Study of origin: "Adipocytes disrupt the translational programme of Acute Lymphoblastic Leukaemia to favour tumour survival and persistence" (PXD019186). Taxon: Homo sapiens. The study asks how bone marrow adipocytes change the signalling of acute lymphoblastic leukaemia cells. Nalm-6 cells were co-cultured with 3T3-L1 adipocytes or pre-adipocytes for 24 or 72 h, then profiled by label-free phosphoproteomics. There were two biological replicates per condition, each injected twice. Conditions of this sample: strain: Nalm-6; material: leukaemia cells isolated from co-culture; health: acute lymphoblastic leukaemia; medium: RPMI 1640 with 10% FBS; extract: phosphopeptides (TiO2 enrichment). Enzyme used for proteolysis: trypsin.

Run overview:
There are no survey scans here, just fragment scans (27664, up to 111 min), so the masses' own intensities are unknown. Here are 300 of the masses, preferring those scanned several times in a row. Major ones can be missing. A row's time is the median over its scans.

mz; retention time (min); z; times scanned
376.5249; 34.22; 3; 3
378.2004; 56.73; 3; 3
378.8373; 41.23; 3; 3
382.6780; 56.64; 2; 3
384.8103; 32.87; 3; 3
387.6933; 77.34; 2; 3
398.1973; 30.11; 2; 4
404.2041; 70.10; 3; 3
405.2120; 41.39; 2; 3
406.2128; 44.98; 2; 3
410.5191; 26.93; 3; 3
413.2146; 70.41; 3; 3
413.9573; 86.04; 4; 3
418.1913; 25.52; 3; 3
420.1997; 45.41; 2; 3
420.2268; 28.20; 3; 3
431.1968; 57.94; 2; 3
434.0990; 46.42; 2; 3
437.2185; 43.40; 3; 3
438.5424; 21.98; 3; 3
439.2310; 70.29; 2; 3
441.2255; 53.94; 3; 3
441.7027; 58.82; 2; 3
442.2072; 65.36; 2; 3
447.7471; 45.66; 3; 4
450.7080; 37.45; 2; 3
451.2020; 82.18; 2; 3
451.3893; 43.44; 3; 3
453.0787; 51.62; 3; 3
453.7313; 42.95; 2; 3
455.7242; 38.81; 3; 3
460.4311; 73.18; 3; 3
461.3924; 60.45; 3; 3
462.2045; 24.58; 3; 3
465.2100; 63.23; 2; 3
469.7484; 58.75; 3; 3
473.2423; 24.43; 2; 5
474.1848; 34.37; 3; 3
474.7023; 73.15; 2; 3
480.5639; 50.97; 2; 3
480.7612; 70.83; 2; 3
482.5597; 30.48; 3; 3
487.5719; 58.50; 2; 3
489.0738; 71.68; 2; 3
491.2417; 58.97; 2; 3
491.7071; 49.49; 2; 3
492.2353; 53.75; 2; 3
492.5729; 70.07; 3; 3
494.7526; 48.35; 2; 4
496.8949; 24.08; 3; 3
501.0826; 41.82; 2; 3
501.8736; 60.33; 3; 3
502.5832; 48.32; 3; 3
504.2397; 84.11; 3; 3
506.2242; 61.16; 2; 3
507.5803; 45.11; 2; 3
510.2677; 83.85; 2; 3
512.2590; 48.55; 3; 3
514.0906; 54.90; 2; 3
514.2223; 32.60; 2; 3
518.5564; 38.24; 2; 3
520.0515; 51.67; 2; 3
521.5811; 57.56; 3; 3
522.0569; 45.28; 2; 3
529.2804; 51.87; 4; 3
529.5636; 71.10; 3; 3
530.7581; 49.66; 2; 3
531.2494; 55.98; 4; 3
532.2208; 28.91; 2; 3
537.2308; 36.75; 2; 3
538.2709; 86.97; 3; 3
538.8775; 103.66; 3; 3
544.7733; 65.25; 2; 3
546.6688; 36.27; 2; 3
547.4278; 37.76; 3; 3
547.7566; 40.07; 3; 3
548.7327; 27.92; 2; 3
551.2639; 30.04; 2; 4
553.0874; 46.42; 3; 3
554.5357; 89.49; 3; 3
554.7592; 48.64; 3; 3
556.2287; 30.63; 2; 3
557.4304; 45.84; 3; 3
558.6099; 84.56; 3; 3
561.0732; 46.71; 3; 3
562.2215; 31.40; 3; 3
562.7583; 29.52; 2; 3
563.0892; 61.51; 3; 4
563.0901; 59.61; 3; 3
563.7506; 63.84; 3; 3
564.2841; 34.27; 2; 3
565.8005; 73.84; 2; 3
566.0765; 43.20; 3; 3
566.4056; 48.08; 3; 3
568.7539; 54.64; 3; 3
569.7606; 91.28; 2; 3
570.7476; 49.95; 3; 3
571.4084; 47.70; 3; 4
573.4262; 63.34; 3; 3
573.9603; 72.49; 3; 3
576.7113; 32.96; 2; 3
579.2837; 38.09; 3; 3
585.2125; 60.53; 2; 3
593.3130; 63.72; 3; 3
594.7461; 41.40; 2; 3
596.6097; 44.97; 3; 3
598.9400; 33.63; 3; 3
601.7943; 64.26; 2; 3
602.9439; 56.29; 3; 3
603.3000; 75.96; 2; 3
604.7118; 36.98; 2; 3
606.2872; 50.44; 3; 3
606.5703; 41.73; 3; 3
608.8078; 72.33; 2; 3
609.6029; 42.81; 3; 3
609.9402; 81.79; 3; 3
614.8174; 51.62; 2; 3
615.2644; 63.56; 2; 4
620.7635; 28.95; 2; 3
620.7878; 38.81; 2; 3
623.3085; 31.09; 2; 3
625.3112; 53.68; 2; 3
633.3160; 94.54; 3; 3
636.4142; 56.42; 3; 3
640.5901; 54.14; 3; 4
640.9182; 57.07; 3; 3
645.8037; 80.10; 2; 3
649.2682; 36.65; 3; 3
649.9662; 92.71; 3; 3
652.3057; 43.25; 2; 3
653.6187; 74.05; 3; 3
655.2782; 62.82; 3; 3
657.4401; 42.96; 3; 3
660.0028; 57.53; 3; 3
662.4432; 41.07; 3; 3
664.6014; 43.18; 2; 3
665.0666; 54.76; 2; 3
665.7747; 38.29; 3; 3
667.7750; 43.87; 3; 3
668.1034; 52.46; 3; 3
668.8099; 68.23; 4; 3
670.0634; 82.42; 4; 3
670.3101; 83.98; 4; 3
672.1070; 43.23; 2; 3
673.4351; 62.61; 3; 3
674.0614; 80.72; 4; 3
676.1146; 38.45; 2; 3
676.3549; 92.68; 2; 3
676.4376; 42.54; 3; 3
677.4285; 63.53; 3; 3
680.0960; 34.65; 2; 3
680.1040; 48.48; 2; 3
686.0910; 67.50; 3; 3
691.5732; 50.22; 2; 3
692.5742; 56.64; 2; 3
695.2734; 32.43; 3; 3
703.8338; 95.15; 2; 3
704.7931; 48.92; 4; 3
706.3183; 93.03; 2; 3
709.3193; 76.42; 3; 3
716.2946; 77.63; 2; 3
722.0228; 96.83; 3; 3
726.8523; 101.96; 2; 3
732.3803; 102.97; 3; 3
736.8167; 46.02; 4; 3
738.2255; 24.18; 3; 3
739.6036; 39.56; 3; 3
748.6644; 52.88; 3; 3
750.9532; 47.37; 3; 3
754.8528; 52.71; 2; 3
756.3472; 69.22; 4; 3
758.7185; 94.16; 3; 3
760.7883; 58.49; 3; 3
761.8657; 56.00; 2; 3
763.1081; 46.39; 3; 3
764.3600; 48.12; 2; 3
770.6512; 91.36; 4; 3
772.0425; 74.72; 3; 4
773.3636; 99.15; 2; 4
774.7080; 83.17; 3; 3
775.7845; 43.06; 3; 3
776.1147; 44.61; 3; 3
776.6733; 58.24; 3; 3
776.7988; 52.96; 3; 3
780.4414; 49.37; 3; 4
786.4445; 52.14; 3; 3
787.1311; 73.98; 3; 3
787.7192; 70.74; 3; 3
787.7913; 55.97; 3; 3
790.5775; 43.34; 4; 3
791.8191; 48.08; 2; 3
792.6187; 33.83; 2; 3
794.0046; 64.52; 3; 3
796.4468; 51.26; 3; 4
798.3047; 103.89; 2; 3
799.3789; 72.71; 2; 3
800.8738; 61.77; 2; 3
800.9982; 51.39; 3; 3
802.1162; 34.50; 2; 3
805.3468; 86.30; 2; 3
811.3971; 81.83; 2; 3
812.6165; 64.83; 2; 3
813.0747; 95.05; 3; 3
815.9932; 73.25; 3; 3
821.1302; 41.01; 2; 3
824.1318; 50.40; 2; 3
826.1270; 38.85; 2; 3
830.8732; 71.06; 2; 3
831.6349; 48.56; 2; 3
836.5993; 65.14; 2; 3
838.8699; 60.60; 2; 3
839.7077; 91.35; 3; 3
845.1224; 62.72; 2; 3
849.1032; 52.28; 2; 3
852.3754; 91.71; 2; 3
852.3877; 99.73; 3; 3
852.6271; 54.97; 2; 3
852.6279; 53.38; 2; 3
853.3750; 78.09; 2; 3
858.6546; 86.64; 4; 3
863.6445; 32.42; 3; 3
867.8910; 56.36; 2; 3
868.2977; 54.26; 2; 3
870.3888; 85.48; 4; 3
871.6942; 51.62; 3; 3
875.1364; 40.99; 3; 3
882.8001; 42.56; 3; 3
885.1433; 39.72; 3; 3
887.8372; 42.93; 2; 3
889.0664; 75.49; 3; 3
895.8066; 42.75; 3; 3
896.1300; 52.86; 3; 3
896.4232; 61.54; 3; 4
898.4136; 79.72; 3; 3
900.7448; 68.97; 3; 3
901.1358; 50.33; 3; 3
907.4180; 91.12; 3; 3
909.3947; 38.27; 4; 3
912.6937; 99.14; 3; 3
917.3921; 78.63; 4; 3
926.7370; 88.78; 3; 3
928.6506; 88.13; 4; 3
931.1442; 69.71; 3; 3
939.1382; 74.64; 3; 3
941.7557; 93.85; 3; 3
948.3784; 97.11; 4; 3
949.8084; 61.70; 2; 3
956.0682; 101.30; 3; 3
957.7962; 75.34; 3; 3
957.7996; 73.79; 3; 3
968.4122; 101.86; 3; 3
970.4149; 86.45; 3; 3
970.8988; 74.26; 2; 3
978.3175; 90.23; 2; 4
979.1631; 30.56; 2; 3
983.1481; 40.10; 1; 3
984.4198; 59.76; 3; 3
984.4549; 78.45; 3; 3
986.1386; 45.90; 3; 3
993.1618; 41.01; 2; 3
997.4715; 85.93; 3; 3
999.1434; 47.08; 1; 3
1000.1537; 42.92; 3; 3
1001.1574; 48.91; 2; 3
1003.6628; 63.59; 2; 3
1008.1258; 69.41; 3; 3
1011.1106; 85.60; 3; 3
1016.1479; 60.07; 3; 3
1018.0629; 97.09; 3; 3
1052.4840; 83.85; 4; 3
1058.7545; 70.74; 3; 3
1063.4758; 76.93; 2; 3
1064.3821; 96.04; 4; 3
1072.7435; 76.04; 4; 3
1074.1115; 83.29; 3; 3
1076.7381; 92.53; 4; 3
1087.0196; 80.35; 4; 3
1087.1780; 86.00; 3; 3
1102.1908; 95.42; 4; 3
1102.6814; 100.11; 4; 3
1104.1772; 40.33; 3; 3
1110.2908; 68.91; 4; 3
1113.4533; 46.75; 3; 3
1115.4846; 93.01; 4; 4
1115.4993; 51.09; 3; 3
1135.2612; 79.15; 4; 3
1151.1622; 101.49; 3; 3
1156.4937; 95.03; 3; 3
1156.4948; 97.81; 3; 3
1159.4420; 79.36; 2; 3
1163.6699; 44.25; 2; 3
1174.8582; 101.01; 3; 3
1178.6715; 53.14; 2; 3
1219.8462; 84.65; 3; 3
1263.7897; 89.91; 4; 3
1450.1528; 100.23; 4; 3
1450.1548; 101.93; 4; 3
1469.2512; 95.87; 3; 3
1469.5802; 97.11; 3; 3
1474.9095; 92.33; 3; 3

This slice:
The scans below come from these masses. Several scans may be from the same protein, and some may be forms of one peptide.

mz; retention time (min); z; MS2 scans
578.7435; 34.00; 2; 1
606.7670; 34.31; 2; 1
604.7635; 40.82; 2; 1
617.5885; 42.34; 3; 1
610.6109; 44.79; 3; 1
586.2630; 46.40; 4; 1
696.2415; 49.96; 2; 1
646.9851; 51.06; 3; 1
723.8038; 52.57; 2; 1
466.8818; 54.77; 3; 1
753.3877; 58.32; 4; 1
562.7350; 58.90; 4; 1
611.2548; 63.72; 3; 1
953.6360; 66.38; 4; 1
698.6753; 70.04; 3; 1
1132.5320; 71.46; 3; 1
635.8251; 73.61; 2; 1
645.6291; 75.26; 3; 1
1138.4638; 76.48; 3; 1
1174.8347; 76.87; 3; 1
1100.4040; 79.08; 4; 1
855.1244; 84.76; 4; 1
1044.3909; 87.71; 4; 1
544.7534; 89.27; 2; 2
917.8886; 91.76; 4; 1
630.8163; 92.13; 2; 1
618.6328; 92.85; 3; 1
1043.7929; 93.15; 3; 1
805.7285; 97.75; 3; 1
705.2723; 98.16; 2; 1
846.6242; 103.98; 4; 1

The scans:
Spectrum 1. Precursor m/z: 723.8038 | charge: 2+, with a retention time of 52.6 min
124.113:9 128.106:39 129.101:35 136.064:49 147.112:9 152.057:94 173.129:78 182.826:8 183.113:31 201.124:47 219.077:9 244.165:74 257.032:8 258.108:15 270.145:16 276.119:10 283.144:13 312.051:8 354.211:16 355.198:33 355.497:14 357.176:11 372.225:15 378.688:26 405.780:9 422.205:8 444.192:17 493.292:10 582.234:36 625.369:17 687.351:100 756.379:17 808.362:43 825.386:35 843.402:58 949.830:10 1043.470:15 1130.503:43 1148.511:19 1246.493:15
Assigned peaks: 147.112 [y1 +K], 244.165 [y2 +P], 372.225 [y3 +Q], 687.351 [y6 +PSM], 1246.493 [y11], 201.124 [b2 +VT], 129.101 [y1-18], 355.198 [y3-17], 756.379 [y7-98], 378.688 [y7-98^2], 843.402 [y8-98], 422.205 [y8-98^2], 1148.511 [y11-98], 183.113 [b2-18], 270.145 [b3-18], 357.176 [b4-18], 173.129 [a2], 258.108 [TSS-18 internal], 276.119 [TSS internal], 444.192 [PSMQ internal]
Call: VTSSMSS[Phospho]PSMQPK
Confidence: near certain

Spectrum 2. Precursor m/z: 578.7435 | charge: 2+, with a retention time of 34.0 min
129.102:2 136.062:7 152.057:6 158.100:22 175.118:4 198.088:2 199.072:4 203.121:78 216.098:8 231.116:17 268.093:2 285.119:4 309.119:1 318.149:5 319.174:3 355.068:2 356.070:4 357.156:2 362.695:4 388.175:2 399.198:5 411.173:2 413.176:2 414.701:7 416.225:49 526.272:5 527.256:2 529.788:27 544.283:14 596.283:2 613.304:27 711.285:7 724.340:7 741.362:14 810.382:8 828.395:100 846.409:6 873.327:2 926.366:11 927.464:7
Assigned peaks: 175.118 [y1 +R], 319.174 [y3 +GS], 416.225 [y4 +P], 544.283 [y5 +Q], 711.285 [y6 +S[Phospho]], 926.366 [y8 +SQ], 231.116 [b2 +MV], 318.149 [b3 +S], 399.198 [y4-17], 526.272 [y5-18], 527.256 [y5-17], 613.304 [y6-98], 741.362 [y7-98], 411.173 [y7-18^2], 828.395 [y8-98], 414.701 [y8-98^2], 927.464 [y9-98], 203.121 [a2], 198.088 [SQ-18 internal], 216.098 [SQ internal]
Call: MVSQS[Phospho]QPGSR
Confidence: near certain

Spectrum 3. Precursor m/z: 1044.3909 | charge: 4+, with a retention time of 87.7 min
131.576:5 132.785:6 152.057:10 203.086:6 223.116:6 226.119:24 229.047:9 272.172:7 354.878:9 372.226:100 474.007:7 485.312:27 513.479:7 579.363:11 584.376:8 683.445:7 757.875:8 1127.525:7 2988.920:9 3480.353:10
Assigned peaks: 372.226 [y3 +PQK], 485.312 [y4 +I], 584.376 [y5 +V], 683.445 [y6 +V], 203.086 [b2 +MA], 226.119 [PQ internal]
Call: MAPPPKEVEEDS[Phospho]EDEEMSEDEEDDS[Phospho]S[Phospho]GEEVVIPQK
Confidence: long shot
Lower-ranked matches: MAPPPKEVEEDSEDEEMS[Phospho]EDEEDDS[Phospho]S[Phospho]GEEVVIPQK (long shot); MAPPPKEVEEDS[Phospho]EDEEMS[Phospho]EDEEDDSS[Phospho]GEEVVIPQK (long shot); MAPPPKEVEEDS[Phospho]EDEEMS[Phospho]EDEEDDS[Phospho]SGEEVVIPQK (long shot)

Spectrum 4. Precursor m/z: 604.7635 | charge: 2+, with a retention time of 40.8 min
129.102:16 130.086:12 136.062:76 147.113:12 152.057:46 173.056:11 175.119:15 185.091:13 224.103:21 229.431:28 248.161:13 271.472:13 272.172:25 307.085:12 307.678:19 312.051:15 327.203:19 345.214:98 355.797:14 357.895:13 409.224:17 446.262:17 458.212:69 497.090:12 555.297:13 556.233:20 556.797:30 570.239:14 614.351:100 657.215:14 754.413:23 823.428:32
Assigned peaks: 147.113 [y1 +K], 248.161 [y2 +T], 345.214 [y3 +P], 446.262 [y4 +T], 614.351 [y6 +PA], 307.678 [y6^2], 173.056 [b2 +DG], 129.102 [y1-18], 130.086 [y1-17], 327.203 [y3-18], 754.413 [y8-98]
Call: DGPSS[Phospho]APATPTK
Confidence: likely
Lower-ranked matches: DGPS[Phospho]SAPATPTK (long shot)

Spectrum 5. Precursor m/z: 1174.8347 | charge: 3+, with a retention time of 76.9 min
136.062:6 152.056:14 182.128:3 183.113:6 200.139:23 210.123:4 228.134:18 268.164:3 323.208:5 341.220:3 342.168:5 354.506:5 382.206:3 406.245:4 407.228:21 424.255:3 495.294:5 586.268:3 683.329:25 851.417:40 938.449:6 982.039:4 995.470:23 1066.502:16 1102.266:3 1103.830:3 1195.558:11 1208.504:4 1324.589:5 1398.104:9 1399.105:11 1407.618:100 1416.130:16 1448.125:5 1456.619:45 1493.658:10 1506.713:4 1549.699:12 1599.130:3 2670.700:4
Assigned peaks: 586.268 [y5], 683.329 [y6 +P], 342.168 [y6^2], 851.417 [y8 +PA], 938.449 [y9 +S], 995.470 [y10 +G], 1066.502 [y11 +A], 1195.558 [y12 +E], 1324.589 [y13 +E], 228.134 [b2 +QV], 341.220 [b3 +L], 1506.713 [y15-98], 1208.504 [y22-17^2], 1456.619 [y28-98^2], 210.123 [b2-18], 323.208 [b3-18], 424.255 [b4-18], 495.294 [b5-18], 200.139 [a2]
Call: QVLTAPGS[Phospho]AGQPRSEDEDS[Phospho]LEEAGSPAPGPC[Carbamidomethyl]PR
Confidence: toss-up
Lower-ranked matches: QVLTAPGSAGQPRS[Phospho]EDEDS[Phospho]LEEAGSPAPGPC[Carbamidomethyl]PR (long shot); QVLTAPGS[Phospho]AGQPRS[Phospho]EDEDSLEEAGSPAPGPC[Carbamidomethyl]PR (long shot)

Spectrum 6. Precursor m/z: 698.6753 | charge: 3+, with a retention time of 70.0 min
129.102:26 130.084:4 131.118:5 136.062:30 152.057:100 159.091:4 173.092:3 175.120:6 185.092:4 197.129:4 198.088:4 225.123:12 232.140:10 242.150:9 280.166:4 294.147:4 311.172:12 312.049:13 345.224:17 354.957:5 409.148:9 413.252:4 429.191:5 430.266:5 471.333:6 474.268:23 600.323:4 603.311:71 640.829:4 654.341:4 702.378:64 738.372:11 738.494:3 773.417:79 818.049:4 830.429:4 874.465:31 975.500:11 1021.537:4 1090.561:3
Assigned peaks: 175.120 [y1 +R], 232.140 [y2 +G], 345.224 [y3 +I], 474.268 [y4 +E], 603.311 [y5 +E], 702.378 [y6 +V], 773.417 [y7 +A], 874.465 [y8 +T], 738.372 [y13^2], 242.150 [b2 +LQ], 409.148 [b3 +S[Phospho]], 225.123 [b2-17], 311.172 [b3-98], 1021.537 [b9-98], 173.092 [TA internal]
Call: LQS[Phospho]PIKEENTTAVEEIGR
Confidence: near certain

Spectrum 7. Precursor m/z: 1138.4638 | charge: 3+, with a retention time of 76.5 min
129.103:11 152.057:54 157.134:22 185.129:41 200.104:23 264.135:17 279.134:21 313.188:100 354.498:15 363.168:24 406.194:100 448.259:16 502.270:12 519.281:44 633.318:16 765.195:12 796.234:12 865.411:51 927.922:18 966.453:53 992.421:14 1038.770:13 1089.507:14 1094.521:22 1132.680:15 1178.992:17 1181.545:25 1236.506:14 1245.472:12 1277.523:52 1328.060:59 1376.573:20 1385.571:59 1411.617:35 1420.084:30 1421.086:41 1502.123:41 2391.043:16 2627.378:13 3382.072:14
Assigned peaks: 406.194 [y4], 519.281 [y5 +I], 633.318 [y6 +N], 865.411 [y8 +TM], 966.453 [y9 +T], 1094.521 [y11 +GA], 1181.545 [y12 +S], 1411.617 [y14 +DD], 927.922 [y18^2], 992.421 [y19^2 +E], 1178.992 [y22^2 +EED], 1236.506 [y23^2 +D], 185.129 [b2 +LA], 313.188 [b3 +Q], 129.103 [y1-18], 1502.123 [y28-98^2], 157.134 [a2], 200.104 [AQ internal], 363.168 [AQY internal]
Call: LAQYADVT[Phospho]DEEDEADEKDDSGATTMNIGSDK
Confidence: very likely
Lower-ranked matches: LAQY[Phospho]ADVTDEEDEADEKDDSGATTMNIGSDK (long shot)

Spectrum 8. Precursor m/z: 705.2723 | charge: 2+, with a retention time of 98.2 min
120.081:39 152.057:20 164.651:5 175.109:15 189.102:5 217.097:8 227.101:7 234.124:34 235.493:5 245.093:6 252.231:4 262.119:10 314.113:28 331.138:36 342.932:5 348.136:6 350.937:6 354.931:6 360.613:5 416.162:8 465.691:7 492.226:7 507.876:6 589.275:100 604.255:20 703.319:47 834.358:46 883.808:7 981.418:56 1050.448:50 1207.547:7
Assigned peaks: 492.226 [y4], 589.275 [y5 +P], 703.319 [y6 +N], 834.358 [y7 +M], 981.418 [y8 +F], 262.119 [b2 +NF], 1050.448 [y9-98], 245.093 [b2-17], 331.138 [b3-98], 234.124 [a2], 120.081 [immonium F]
Call: NFS[Phospho]FMNPGMER
Confidence: near certain

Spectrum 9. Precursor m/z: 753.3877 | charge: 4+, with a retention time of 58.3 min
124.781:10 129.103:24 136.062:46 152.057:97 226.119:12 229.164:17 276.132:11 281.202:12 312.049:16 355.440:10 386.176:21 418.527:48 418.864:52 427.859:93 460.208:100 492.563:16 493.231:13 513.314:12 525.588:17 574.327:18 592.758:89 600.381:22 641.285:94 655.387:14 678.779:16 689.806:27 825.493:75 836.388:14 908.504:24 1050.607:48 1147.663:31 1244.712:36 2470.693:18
Assigned peaks: 600.381 [y5], 825.493 [y7 +PQ], 1050.607 [y9 +PQ], 1147.663 [y10 +P], 574.327 [y10^2], 1244.712 [y11 +P], 592.758 [b10^2], 641.285 [b11^2 +P], 427.859 [b11^3], 689.806 [b12^2 +P], 460.208 [b12^3], 492.563 [b13^3 +P], 226.119 [PQ internal]
Call: VISHDRDS[Phospho]PPPPPPPPPPPQPQPSLKR
Confidence: likely
Lower-ranked matches: VIS[Phospho]HDRDSPPPPPPPPPPPQPQPSLKR (long shot)

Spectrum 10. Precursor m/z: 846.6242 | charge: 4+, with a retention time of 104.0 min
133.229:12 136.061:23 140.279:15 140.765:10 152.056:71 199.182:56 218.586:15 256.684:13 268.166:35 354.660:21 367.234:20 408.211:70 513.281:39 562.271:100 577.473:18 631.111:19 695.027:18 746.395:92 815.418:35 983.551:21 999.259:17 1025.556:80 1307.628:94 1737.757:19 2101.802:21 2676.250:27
Assigned peaks: 746.395 [y6], 562.271 [y9^2 +PLS[Phospho]], 815.418 [y7-98], 408.211 [y7-98^2], 1025.556 [y9-98], 513.281 [y9-98^2], 199.182 [a2]
Call: LLGS[Phospho]SEDLSSDSESHLPEEPAPLS[Phospho]PQQAFR
Confidence: long shot
Lower-ranked matches: LLGSS[Phospho]EDLSSDSESHLPEEPAPLS[Phospho]PQQAFR (long shot)

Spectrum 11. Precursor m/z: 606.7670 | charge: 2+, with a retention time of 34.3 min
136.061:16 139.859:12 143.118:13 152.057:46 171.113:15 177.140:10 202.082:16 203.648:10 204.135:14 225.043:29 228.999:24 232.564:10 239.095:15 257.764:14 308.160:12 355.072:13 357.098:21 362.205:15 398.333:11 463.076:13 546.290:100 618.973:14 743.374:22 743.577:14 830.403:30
Assigned peaks: 204.135 [y2 +GK], 362.205 [y4 +SA], 546.290 [y6 +PS], 171.113 [b2 +LG], 308.160 [y7-98^2], 743.374 [y9-98], 830.403 [y10-98], 143.118 [a2], 202.082 [NS internal]
Call: LGNSGAS[Phospho]PSSAGK
Confidence: near certain

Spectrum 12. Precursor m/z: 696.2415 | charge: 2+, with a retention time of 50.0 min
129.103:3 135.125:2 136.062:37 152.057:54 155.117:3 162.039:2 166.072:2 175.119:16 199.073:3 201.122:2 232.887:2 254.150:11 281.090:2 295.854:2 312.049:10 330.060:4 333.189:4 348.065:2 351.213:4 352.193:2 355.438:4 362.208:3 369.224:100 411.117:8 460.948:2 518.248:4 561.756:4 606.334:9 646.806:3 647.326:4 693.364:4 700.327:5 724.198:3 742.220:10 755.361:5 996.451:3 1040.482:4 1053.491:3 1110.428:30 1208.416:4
Assigned peaks: 175.119 [y1 +R], 369.224 [y3 +PP], 700.327 [y6 +SED], 281.090 [b2 +IS[Phospho]], 351.213 [y3-18], 352.193 [y3-17]
Call: IS[Phospho]DS[Phospho]ESEDPPR
Confidence: likely

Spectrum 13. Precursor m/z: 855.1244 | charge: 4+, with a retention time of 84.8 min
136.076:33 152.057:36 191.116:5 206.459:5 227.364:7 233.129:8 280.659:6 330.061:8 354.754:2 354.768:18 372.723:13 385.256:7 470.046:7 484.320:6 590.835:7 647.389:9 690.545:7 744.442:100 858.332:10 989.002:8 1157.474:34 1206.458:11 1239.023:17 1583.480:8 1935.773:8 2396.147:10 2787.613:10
Assigned peaks: 385.256 [y3 +PLR], 484.320 [y4 +V], 647.389 [y5 +Y], 744.442 [y6 +P], 372.723 [y6^2], 1206.458 [b22^2], 1157.474 [b22-98^2], 136.076 [immonium Y]
Call: ARTDEVPAGGSRS[Phospho]EAEDEDDEDYVPYVPLR
Confidence: long shot
Lower-ranked matches: ARTDEVPAGGS[Phospho]RSEAEDEDDEDYVPYVPLR (long shot); ART[Phospho]DEVPAGGSRSEAEDEDDEDYVPYVPLR (long shot)

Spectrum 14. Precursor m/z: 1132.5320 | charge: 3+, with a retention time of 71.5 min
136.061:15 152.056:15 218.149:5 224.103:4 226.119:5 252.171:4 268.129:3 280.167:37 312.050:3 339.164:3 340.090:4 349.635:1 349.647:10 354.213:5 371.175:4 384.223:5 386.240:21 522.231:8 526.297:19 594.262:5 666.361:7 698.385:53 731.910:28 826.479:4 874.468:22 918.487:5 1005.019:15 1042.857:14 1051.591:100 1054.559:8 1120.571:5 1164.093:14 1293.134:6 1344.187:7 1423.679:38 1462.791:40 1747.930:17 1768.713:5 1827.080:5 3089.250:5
Assigned peaks: 218.149 [y2 +AK], 386.240 [y4 +PA], 698.385 [y7 +PSQ], 826.479 [y8 +K], 1051.591 [y10 +PQ], 526.297 [y10^2], 1462.791 [y14], 731.910 [y14^2], 1747.930 [y17 +PST], 874.468 [y17^2], 1005.019 [y20^2 +SSS], 1054.559 [y21^2 +V], 1293.134 [y26^2], 1423.679 [y28^2 +C[Carbamidomethyl]T], 340.090 [b3 +ATS[Phospho]], 339.164 [b4-98], 226.119 [PQ internal], 354.213 [PQK internal], 371.175 [PLC[Carbamidomethyl] internal], 666.361 [PQKPSQ internal]
Call: ATS[Phospho]PLC[Carbamidomethyl]TSTASMVSSSPSTPSNIPQKPSQPAAK
Confidence: likely
Lower-ranked matches: AT[Phospho]SPLC[Carbamidomethyl]TSTASMVSSSPSTPSNIPQKPSQPAAK (long shot)

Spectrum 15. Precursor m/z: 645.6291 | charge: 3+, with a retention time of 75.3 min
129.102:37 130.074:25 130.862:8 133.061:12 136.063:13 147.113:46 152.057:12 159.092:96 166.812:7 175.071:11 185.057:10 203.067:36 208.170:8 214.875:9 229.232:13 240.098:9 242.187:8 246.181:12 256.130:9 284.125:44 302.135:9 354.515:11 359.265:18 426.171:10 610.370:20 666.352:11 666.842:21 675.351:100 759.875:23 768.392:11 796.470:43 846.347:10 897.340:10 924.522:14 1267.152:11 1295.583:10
Assigned peaks: 147.113 [y1 +K], 246.181 [y2 +V], 359.265 [y3 +L], 610.370 [y5 +NH], 796.470 [y7 +SV], 924.522 [y8 +Q], 203.067 [b2 +DS], 302.135 [b3 +V], 129.102 [y1-18], 675.351 [y14-98^2], 768.392 [y15-98^2], 185.057 [b2-18], 284.125 [b3-18], 175.071 [a2], 159.092 [immonium W]
Call: DSVWGS[Phospho]GGGQQSVNHLVK
Confidence: near certain

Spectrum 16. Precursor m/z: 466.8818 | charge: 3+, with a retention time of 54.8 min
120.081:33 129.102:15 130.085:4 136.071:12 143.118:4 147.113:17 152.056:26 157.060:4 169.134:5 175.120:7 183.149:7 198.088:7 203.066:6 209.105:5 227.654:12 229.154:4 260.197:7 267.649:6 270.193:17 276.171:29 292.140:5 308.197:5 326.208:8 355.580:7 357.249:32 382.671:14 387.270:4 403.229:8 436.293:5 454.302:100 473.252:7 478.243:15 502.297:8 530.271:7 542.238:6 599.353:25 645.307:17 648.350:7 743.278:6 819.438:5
Assigned peaks: 147.113 [y1 +K], 260.197 [y2 +L], 357.249 [y3 +P], 454.302 [y4 +P], 227.654 [y4^2], 276.171 [b2 +KF], 743.278 [b7], 129.102 [y1-18], 130.085 [y1-17], 436.293 [y4-18], 473.252 [b5-98], 530.271 [b6-98], 203.066 [DS internal], 308.197 [PPL internal], 120.081 [immonium F]
Call: KFS[Phospho]AGGDSDPPLK
Confidence: near certain

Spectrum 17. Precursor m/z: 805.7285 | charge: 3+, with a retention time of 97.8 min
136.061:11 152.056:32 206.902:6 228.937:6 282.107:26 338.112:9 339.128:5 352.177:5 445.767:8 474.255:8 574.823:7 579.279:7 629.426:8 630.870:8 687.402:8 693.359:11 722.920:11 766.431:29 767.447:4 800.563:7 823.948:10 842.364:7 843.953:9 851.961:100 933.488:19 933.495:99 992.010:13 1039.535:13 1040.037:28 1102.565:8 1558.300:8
Assigned peaks: 474.255 [y8^2], 687.402 [y12^2], 722.920 [y13^2 +A], 766.431 [y14^2 +S], 851.961 [y16^2 +GN], 933.495 [y17^2 +Y], 1039.535 [y19^2 +PD], 693.359 [y19^3], 338.112 [b3 +LGS[Phospho]], 1102.565 [y21-98^2], 1040.037 [y19^2+i]
Call: LGS[Phospho]PDYGNSALLSLPGYRPTTR
Confidence: very likely

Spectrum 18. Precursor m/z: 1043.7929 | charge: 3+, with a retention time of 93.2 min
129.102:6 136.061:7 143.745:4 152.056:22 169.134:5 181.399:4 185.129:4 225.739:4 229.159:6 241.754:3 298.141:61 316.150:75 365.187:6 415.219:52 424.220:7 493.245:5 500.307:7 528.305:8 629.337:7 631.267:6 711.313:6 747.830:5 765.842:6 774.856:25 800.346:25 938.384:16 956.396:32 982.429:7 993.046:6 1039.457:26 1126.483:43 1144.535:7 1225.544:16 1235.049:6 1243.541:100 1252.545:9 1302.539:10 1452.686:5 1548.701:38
Assigned peaks: 365.187 [y3 +SMK], 711.313 [y6 +SQM], 982.429 [y9 +PSS], 1039.457 [y10 +G], 1126.483 [y11 +S], 1225.544 [y12 +V], 1548.701 [y15 +PPE], 774.856 [y15^2], 316.150 [b3 +DSL], 415.219 [b4 +V], 528.305 [b5 +L], 129.102 [y1-18], 765.842 [y15-18^2], 1252.545 [y25-98^2], 298.141 [b3-18], 500.307 [a5], 424.220 [PPTQ internal]
Call: DSLVLPPTQSSSDSS[Phospho]PPEVSGPSSSQMSMK
Confidence: long shot
Lower-ranked matches: DSLVLPPTQS[Phospho]SSDSSPPEVSGPSSSQMSMK (long shot); DSLVLPPTQSS[Phospho]SDSSPPEVSGPSSSQMSMK (long shot); DSLVLPPTQSSS[Phospho]DSSPPEVSGPSSSQMSMK (long shot)

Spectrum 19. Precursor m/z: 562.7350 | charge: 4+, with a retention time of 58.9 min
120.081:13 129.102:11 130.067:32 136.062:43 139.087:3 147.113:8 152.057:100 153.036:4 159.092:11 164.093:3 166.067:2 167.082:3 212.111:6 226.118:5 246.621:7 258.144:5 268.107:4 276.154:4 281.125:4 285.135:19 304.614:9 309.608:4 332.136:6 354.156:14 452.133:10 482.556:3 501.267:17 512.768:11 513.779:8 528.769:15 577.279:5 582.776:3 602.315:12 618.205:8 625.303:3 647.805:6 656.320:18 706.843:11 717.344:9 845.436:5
Assigned peaks: 147.113 [y1 +K], 276.154 [y2 +E], 501.267 [y4 +PQ], 602.315 [y5 +T], 717.344 [y6 +D], 845.436 [y7 +K], 528.769 [y9^2 +PN], 285.135 [b2 +FH], 452.133 [b3 +S[Phospho]], 129.102 [y1-18], 258.144 [y2-18], 130.067 [y2-17^2], 656.320 [y11-98^2], 706.843 [y12-98^2], 354.156 [b3-98], 618.205 [b5-18], 309.608 [b5-18^2], 226.118 [PQ internal], 120.081 [immonium F], 159.092 [immonium W]
Call: FHS[Phospho]PSTTWS[Phospho]PNKDTPQEK selected as M+1
Confidence: very likely

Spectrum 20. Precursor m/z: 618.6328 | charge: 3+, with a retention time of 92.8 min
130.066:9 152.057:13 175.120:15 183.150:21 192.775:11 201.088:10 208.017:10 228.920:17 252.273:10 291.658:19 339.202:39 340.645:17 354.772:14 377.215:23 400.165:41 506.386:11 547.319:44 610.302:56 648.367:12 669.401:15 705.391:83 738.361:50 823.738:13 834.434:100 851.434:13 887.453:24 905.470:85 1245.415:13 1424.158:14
Assigned peaks: 175.120 [y1 +R], 377.215 [y3 +TT], 547.319 [y5 +GI], 648.367 [y6 +T], 705.391 [y7 +G], 834.434 [y8 +E], 905.470 [y9 +A], 887.453 [y9-18], 400.165 [b4-98], 610.302 [b6-98], 738.361 [b7-98], 201.088 [AE internal], 339.202 [QPI internal]
Call: AS[Phospho]MQPIQIAEGTGITTR
Confidence: near certain

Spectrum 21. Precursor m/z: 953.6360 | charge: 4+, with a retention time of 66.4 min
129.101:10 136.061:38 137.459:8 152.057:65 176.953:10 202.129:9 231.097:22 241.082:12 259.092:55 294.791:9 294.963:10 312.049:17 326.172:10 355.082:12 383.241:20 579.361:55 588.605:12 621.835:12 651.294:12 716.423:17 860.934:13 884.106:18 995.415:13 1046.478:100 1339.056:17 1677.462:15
Assigned peaks: 383.241 [y3 +HVK], 579.361 [y5 +PV], 716.423 [y6 +H], 621.835 [y11^2], 259.092 [b2 +EE], 129.101 [y1-18], 241.082 [b2-18], 231.097 [a2]
Call: EELNGAMEHTNSNESDS[Phospho]S[Phospho]PGRS[Phospho]PMQAVHPVHVK
Confidence: long shot
Lower-ranked matches: EELNGAMEHTNSNES[Phospho]DSS[Phospho]PGRS[Phospho]PMQAVHPVHVK (long shot); EELNGAMEHTNS[Phospho]NESDSS[Phospho]PGRS[Phospho]PMQAVHPVHVK (long shot)

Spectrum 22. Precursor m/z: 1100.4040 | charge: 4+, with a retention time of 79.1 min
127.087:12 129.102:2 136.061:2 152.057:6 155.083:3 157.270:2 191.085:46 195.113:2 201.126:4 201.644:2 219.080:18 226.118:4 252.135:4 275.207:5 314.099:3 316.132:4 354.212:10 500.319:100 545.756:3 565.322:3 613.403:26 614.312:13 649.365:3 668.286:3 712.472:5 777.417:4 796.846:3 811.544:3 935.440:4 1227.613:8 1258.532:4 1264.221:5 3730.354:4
Assigned peaks: 275.207 [y2 +KK], 500.319 [y4 +PQ], 613.403 [y5 +I], 712.472 [y6 +V], 811.544 [y7 +V], 219.080 [b2 +M[Oxidation]A], 316.132 [b3 +P], 129.102 [y1-18], 155.083 [b2-64], 252.135 [b3-64], 191.085 [a2], 195.113 [PP internal], 226.118 [PQ internal], 354.212 [PQK internal]
Call: M[Oxidation]APPPKEVEEDS[Phospho]EDEEMS[Phospho]EDEEDDS[Phospho]S[Phospho]GEEVVIPQKK
Confidence: toss-up

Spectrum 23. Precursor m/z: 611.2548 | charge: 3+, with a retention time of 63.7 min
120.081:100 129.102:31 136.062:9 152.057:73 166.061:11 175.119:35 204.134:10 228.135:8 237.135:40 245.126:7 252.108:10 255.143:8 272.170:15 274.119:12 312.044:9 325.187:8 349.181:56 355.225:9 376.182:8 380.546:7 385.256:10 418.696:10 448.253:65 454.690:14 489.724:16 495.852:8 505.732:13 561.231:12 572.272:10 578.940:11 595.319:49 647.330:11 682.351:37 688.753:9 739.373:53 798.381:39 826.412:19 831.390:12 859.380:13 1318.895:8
Assigned peaks: 175.119 [y1 +R], 349.181 [y3 +SS], 448.253 [y4 +V], 595.319 [y5 +F], 682.351 [y6 +S], 739.373 [y7 +G], 826.412 [y8 +S], 237.135 [b2 +VH], 245.126 [y2-17], 505.732 [y10-98^2], 454.690 [b9-98^2], 120.081 [immonium F]
Call: VHGDDSLS[Phospho]DSGSFVSSR
Confidence: very likely
Lower-ranked matches: VHGDDS[Phospho]LSDSGSFVSSR (long shot)

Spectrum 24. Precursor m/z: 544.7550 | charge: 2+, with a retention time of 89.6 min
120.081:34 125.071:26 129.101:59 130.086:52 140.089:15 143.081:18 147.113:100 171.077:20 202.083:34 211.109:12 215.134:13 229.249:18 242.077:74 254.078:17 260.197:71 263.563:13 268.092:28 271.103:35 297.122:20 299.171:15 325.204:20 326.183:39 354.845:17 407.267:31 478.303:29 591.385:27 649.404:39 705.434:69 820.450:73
Assigned peaks: 147.113 [y1 +K], 260.197 [y2 +L], 407.267 [y3 +F], 478.303 [y4 +A], 591.385 [y5 +L], 705.434 [y6 +N], 820.450 [y7 +D], 129.101 [y1-18], 130.086 [y1-17], 171.077 [b2-98], 299.171 [NLA internal], 120.081 [immonium F]
Call: S[Phospho]TDNLAFLK
Confidence: very likely
Lower-ranked matches: ST[Phospho]DNLAFLK (long shot)

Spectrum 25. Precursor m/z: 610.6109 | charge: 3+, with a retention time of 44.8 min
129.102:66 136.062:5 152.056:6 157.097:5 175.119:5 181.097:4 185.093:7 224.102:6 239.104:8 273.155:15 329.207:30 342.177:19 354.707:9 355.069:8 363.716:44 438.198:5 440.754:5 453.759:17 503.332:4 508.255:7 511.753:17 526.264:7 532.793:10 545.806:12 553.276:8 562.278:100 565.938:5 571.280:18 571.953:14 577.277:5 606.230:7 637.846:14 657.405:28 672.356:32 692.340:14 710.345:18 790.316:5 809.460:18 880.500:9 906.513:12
Assigned peaks: 503.332 [y4], 657.405 [y6 +PG], 329.207 [y6^2], 511.753 [y9^2 +PTS[Phospho]], 273.155 [b3 +SGK], 129.102 [y1-18], 363.716 [y7-98^2], 342.177 [b4-98], 526.264 [b6-98], 606.230 [b6-18], 710.345 [b8-98], 790.316 [b8-18]
Call: SGKS[Phospho]PSPSPTS[Phospho]PGSLRK
Confidence: likely
Lower-ranked matches: SGKSPS[Phospho]PSPTS[Phospho]PGSLRK (long shot)

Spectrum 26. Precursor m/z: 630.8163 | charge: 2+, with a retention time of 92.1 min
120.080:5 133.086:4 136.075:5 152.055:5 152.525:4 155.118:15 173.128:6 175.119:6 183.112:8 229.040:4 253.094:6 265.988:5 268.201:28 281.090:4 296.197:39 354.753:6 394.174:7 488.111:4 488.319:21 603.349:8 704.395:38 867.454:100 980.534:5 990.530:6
Assigned peaks: 175.119 [y1 +R], 488.319 [y4 +TLV], 603.349 [y5 +D], 704.395 [y6 +T], 867.454 [y7 +Y], 980.534 [y8 +I], 281.090 [b2 +S[Phospho]L], 394.174 [b3 +I], 183.112 [b2-98], 296.197 [b3-98], 253.094 [a2], 136.075 [immonium Y]
Call: S[Phospho]LIYTDTLVR
Confidence: near certain

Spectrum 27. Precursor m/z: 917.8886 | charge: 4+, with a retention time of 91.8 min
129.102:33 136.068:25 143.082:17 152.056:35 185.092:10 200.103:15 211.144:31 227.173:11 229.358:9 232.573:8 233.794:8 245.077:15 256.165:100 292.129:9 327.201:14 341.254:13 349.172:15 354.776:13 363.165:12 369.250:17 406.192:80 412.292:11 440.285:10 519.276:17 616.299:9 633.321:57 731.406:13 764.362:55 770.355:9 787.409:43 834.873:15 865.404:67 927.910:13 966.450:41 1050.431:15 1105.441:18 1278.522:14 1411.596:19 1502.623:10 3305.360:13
Compared with scan 7, this peptide measures about 255.16 Da heavier. The peaks in common include scan 7's y4, y5, y6, y8, y9, y14 and y18^2. Moved by the same mass: that scan's b2 to 440.285 (b5 here).
Assigned peaks: 349.172 [y3 +SDK], 406.192 [y4 +G], 519.276 [y5 +I], 633.321 [y6 +N], 764.362 [y7 +M], 865.404 [y8 +T], 966.450 [y9 +T], 1411.596 [y14], 770.355 [y15^2 +K], 834.873 [y16^2 +E], 927.910 [y18^2 +AD], 143.082 [b2 +AA], 256.165 [b3 +L], 369.250 [b4 +L], 440.285 [b5 +A], 731.406 [b7 +QY], 129.102 [y1-18], 616.299 [y6-17], 1105.441 [y21-18^2], 341.254 [a4], 412.292 [a5], 200.103 [AQ internal], 227.173 [LL internal], 245.077 [DE internal], 292.129 [QY internal], 363.165 [AQY internal]
Call: AALLAQYADVT[Phospho]DEEDEADEKDDSGATTMNIGSDK
Confidence: very likely

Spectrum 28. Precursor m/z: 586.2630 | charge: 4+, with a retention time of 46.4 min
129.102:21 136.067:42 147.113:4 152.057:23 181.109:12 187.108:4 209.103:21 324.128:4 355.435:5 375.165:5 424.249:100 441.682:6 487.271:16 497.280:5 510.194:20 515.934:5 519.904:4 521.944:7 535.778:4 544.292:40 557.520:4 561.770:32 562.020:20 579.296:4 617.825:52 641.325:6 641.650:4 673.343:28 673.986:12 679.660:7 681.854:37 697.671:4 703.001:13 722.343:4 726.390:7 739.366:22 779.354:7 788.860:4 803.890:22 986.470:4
Assigned peaks: 497.280 [y4], 424.249 [y7^2 +PPR], 209.103 [b2 +HA], 324.128 [b3 +D], 510.194 [b5 +GE], 441.682 [b8^2 +KED], 487.271 [y9-98^2], 544.292 [y10-98^2], 617.825 [y11-98^2], 681.854 [y12-98^2], 739.366 [y13-98^2], 779.354 [y13-18^2], 803.890 [y14-98^2], 375.165 [b7-18^2], 181.109 [a2], 561.770 [precursor-98^4], 562.020 [precursor-98^4+i]
Call: HADGEKEDQFNGS[Phospho]PPRPQPR
Confidence: near certain

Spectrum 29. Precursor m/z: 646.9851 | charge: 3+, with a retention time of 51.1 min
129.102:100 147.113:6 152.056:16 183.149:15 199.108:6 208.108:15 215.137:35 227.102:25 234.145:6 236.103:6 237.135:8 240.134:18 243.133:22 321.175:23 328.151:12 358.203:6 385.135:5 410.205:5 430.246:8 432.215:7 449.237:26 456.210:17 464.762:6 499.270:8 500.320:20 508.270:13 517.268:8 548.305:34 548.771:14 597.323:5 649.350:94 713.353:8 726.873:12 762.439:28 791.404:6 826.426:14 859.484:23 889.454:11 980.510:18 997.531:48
Assigned peaks: 147.113 [y1 +K], 234.145 [y2 +S], 321.175 [y3 +S], 449.237 [y4 +Q], 548.305 [y5 +V], 649.350 [y6 +T], 762.439 [y7 +I], 859.484 [y8 +P], 430.246 [y8^2], 243.133 [b2 +LE], 597.323 [b5 +KPE], 826.426 [b7 +TQ], 129.102 [y1-18], 432.215 [y4-17], 464.762 [y9-98^2], 508.270 [y10-98^2], 215.137 [a2], 199.108 [PE-28 internal], 227.102 [PE internal], 328.151 [PET internal], 456.210 [PETQ internal]
Call: LEKPETQSS[Phospho]PITVQSSK
Confidence: very likely
Lower-ranked matches: LEKPETQS[Phospho]SPITVQSSK (long shot)

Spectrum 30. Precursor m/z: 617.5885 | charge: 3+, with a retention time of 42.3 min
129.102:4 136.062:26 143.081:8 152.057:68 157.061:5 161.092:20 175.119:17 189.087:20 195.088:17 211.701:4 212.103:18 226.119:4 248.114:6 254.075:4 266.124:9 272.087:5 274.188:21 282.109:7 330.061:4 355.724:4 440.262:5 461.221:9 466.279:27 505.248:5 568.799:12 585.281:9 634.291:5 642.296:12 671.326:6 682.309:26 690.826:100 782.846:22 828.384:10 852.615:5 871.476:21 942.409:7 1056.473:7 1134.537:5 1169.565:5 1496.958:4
Assigned peaks: 175.119 [y1 +R], 274.188 [y2 +V], 828.384 [y6], 942.409 [y7 +N], 1056.473 [y8 +N], 1169.565 [y9 +L], 585.281 [y9^2], 642.296 [y10^2 +N], 690.826 [y11^2 +P], 189.087 [b2 +TS], 682.309 [y11-17^2], 782.846 [y13-98^2], 161.092 [a2], 212.103 [PN internal]
Call: TSS[Phospho]DPNLNNHC[Carbamidomethyl]QEVR
Confidence: near certain

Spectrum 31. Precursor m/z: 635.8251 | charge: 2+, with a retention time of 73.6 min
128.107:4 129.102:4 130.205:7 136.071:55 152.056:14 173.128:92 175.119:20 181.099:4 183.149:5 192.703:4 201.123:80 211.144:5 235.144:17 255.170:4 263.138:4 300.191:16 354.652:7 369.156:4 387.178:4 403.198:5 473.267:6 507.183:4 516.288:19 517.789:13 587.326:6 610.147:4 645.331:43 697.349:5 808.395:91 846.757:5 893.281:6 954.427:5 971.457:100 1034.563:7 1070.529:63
Assigned peaks: 175.119 [y1 +R], 516.288 [y4 +LNN], 645.331 [y5 +E], 808.395 [y6 +Y], 971.457 [y7 +Y], 1070.529 [y8 +V], 201.123 [b2 +SI], 300.191 [b3 +V], 954.427 [y7-17], 173.128 [a2], 235.144 [VY-28 internal], 263.138 [VY internal]
Call: SIVYYELNNR
Confidence: near certain

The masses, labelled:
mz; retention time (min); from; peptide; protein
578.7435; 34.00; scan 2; MVSQS[Phospho]QPGSR; CLASP2
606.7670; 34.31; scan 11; LGNSGAS[Phospho]PSSAGK; MGA
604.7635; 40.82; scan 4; DGPSS[Phospho]APATPTK (site uncertain); VCPIP1
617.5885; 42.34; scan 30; TSS[Phospho]DPNLNNHC[Carbamidomethyl]QEVR; MTMR4
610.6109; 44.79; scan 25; SGKS[Phospho]PSPSPTS[Phospho]PGSLRK (uncertain); DCLK1, if the peptide is right
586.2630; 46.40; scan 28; HADGEKEDQFNGS[Phospho]PPRPQPR; VIRMA
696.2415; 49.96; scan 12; IS[Phospho]DS[Phospho]ESEDPPR (uncertain); IWS1, if the peptide is right
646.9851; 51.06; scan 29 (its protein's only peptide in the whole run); LEKPETQSS[Phospho]PITVQSSK (site uncertain); INTS12 (rests on one peptide)
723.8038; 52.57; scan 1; VTSSMSS[Phospho]PSMQPK; PPFIA1
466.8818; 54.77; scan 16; KFS[Phospho]AGGDSDPPLK; ZC3H11A
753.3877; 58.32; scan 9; VISHDRDS[Phospho]PPPPPPPPPPPQPQPSLKR (site uncertain); VIRMA
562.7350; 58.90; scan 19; FHS[Phospho]PSTTWS[Phospho]PNKDTPQEK selected as M+1; SCAF11
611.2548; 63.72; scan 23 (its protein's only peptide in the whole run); VHGDDSLS[Phospho]DSGSFVSSR (site uncertain); POLA1 (rests on one peptide)
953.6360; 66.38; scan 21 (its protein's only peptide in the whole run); EELNGAMEHTNSNESDS[Phospho]S[Phospho]PGRS[Phospho]PMQAVHPVHVK (only a guess); FOXP1, if the peptide is right (rests on one peptide)
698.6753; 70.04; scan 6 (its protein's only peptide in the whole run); LQS[Phospho]PIKEENTTAVEEIGR; MBIP (rests on one peptide)
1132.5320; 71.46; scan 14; ATS[Phospho]PLC[Carbamidomethyl]TSTASMVSSSPSTPSNIPQKPSQPAAK (site uncertain); CLIP1
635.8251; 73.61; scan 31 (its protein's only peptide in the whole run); SIVYYELNNR; SMAD5 (or a close relative) (rests on one peptide)
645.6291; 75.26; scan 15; DSVWGS[Phospho]GGGQQSVNHLVK; PDCD4
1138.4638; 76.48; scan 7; LAQYADVT[Phospho]DEEDEADEKDDSGATTMNIGSDK (site uncertain); CCDC43
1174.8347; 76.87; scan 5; QVLTAPGS[Phospho]AGQPRSEDEDS[Phospho]LEEAGSPAPGPC[Carbamidomethyl]PR (site uncertain); KLHDC4
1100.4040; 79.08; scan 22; M[Oxidation]APPPKEVEEDS[Phospho]EDEEMS[Phospho]EDEEDDS[Phospho]S[Phospho]GEEVVIPQKK (only a guess); NCL, if the peptide is right
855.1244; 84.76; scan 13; ARTDEVPAGGSRS[Phospho]EAEDEDDEDYVPYVPLR (only a guess); DDX41, if the peptide is right
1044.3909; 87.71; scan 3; MAPPPKEVEEDS[Phospho]EDEEMSEDEEDDS[Phospho]S[Phospho]GEEVVIPQK (only a guess); NCL, if the peptide is right
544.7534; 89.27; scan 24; S[Phospho]TDNLAFLK (site uncertain); SPATA13
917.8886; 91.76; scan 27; AALLAQYADVT[Phospho]DEEDEADEKDDSGATTMNIGSDK; CCDC43
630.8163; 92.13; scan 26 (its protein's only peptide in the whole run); S[Phospho]LIYTDTLVR; NHSL1 (rests on one peptide)
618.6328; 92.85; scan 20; AS[Phospho]MQPIQIAEGTGITTR; NUMA1
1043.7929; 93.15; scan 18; DSLVLPPTQSSSDSS[Phospho]PPEVSGPSSSQMSMK (only a guess); ZC3H11A (or a close relative), if the peptide is right
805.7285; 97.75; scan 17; LGS[Phospho]PDYGNSALLSLPGYRPTTR; NUMA1
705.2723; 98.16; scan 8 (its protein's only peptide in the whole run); NFS[Phospho]FMNPGMER; PRKCQ (rests on one peptide)
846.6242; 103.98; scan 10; LLGS[Phospho]SEDLSSDSESHLPEEPAPLS[Phospho]PQQAFR (only a guess); TBC1D1, if the peptide is right

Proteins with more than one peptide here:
- Scans 7 and 27: 2 peptides of Coiled-coil domain-containing protein 43 (CCDC43, Q96MW1). These scans cover residues 129-162 of its 224 residues.
- Scans 9 and 28: 2 peptides of Protein virilizer homolog (VIRMA, Q69YN4). These scans cover residues 131-157 and 161-180 of its 1812 residues.
- Scans 17 and 20: 2 peptides of Nuclear mitotic apparatus protein 1 (NUMA1, Q14980). These scans cover residues 1860-1881 and 1968-1984 of its 2115 residues.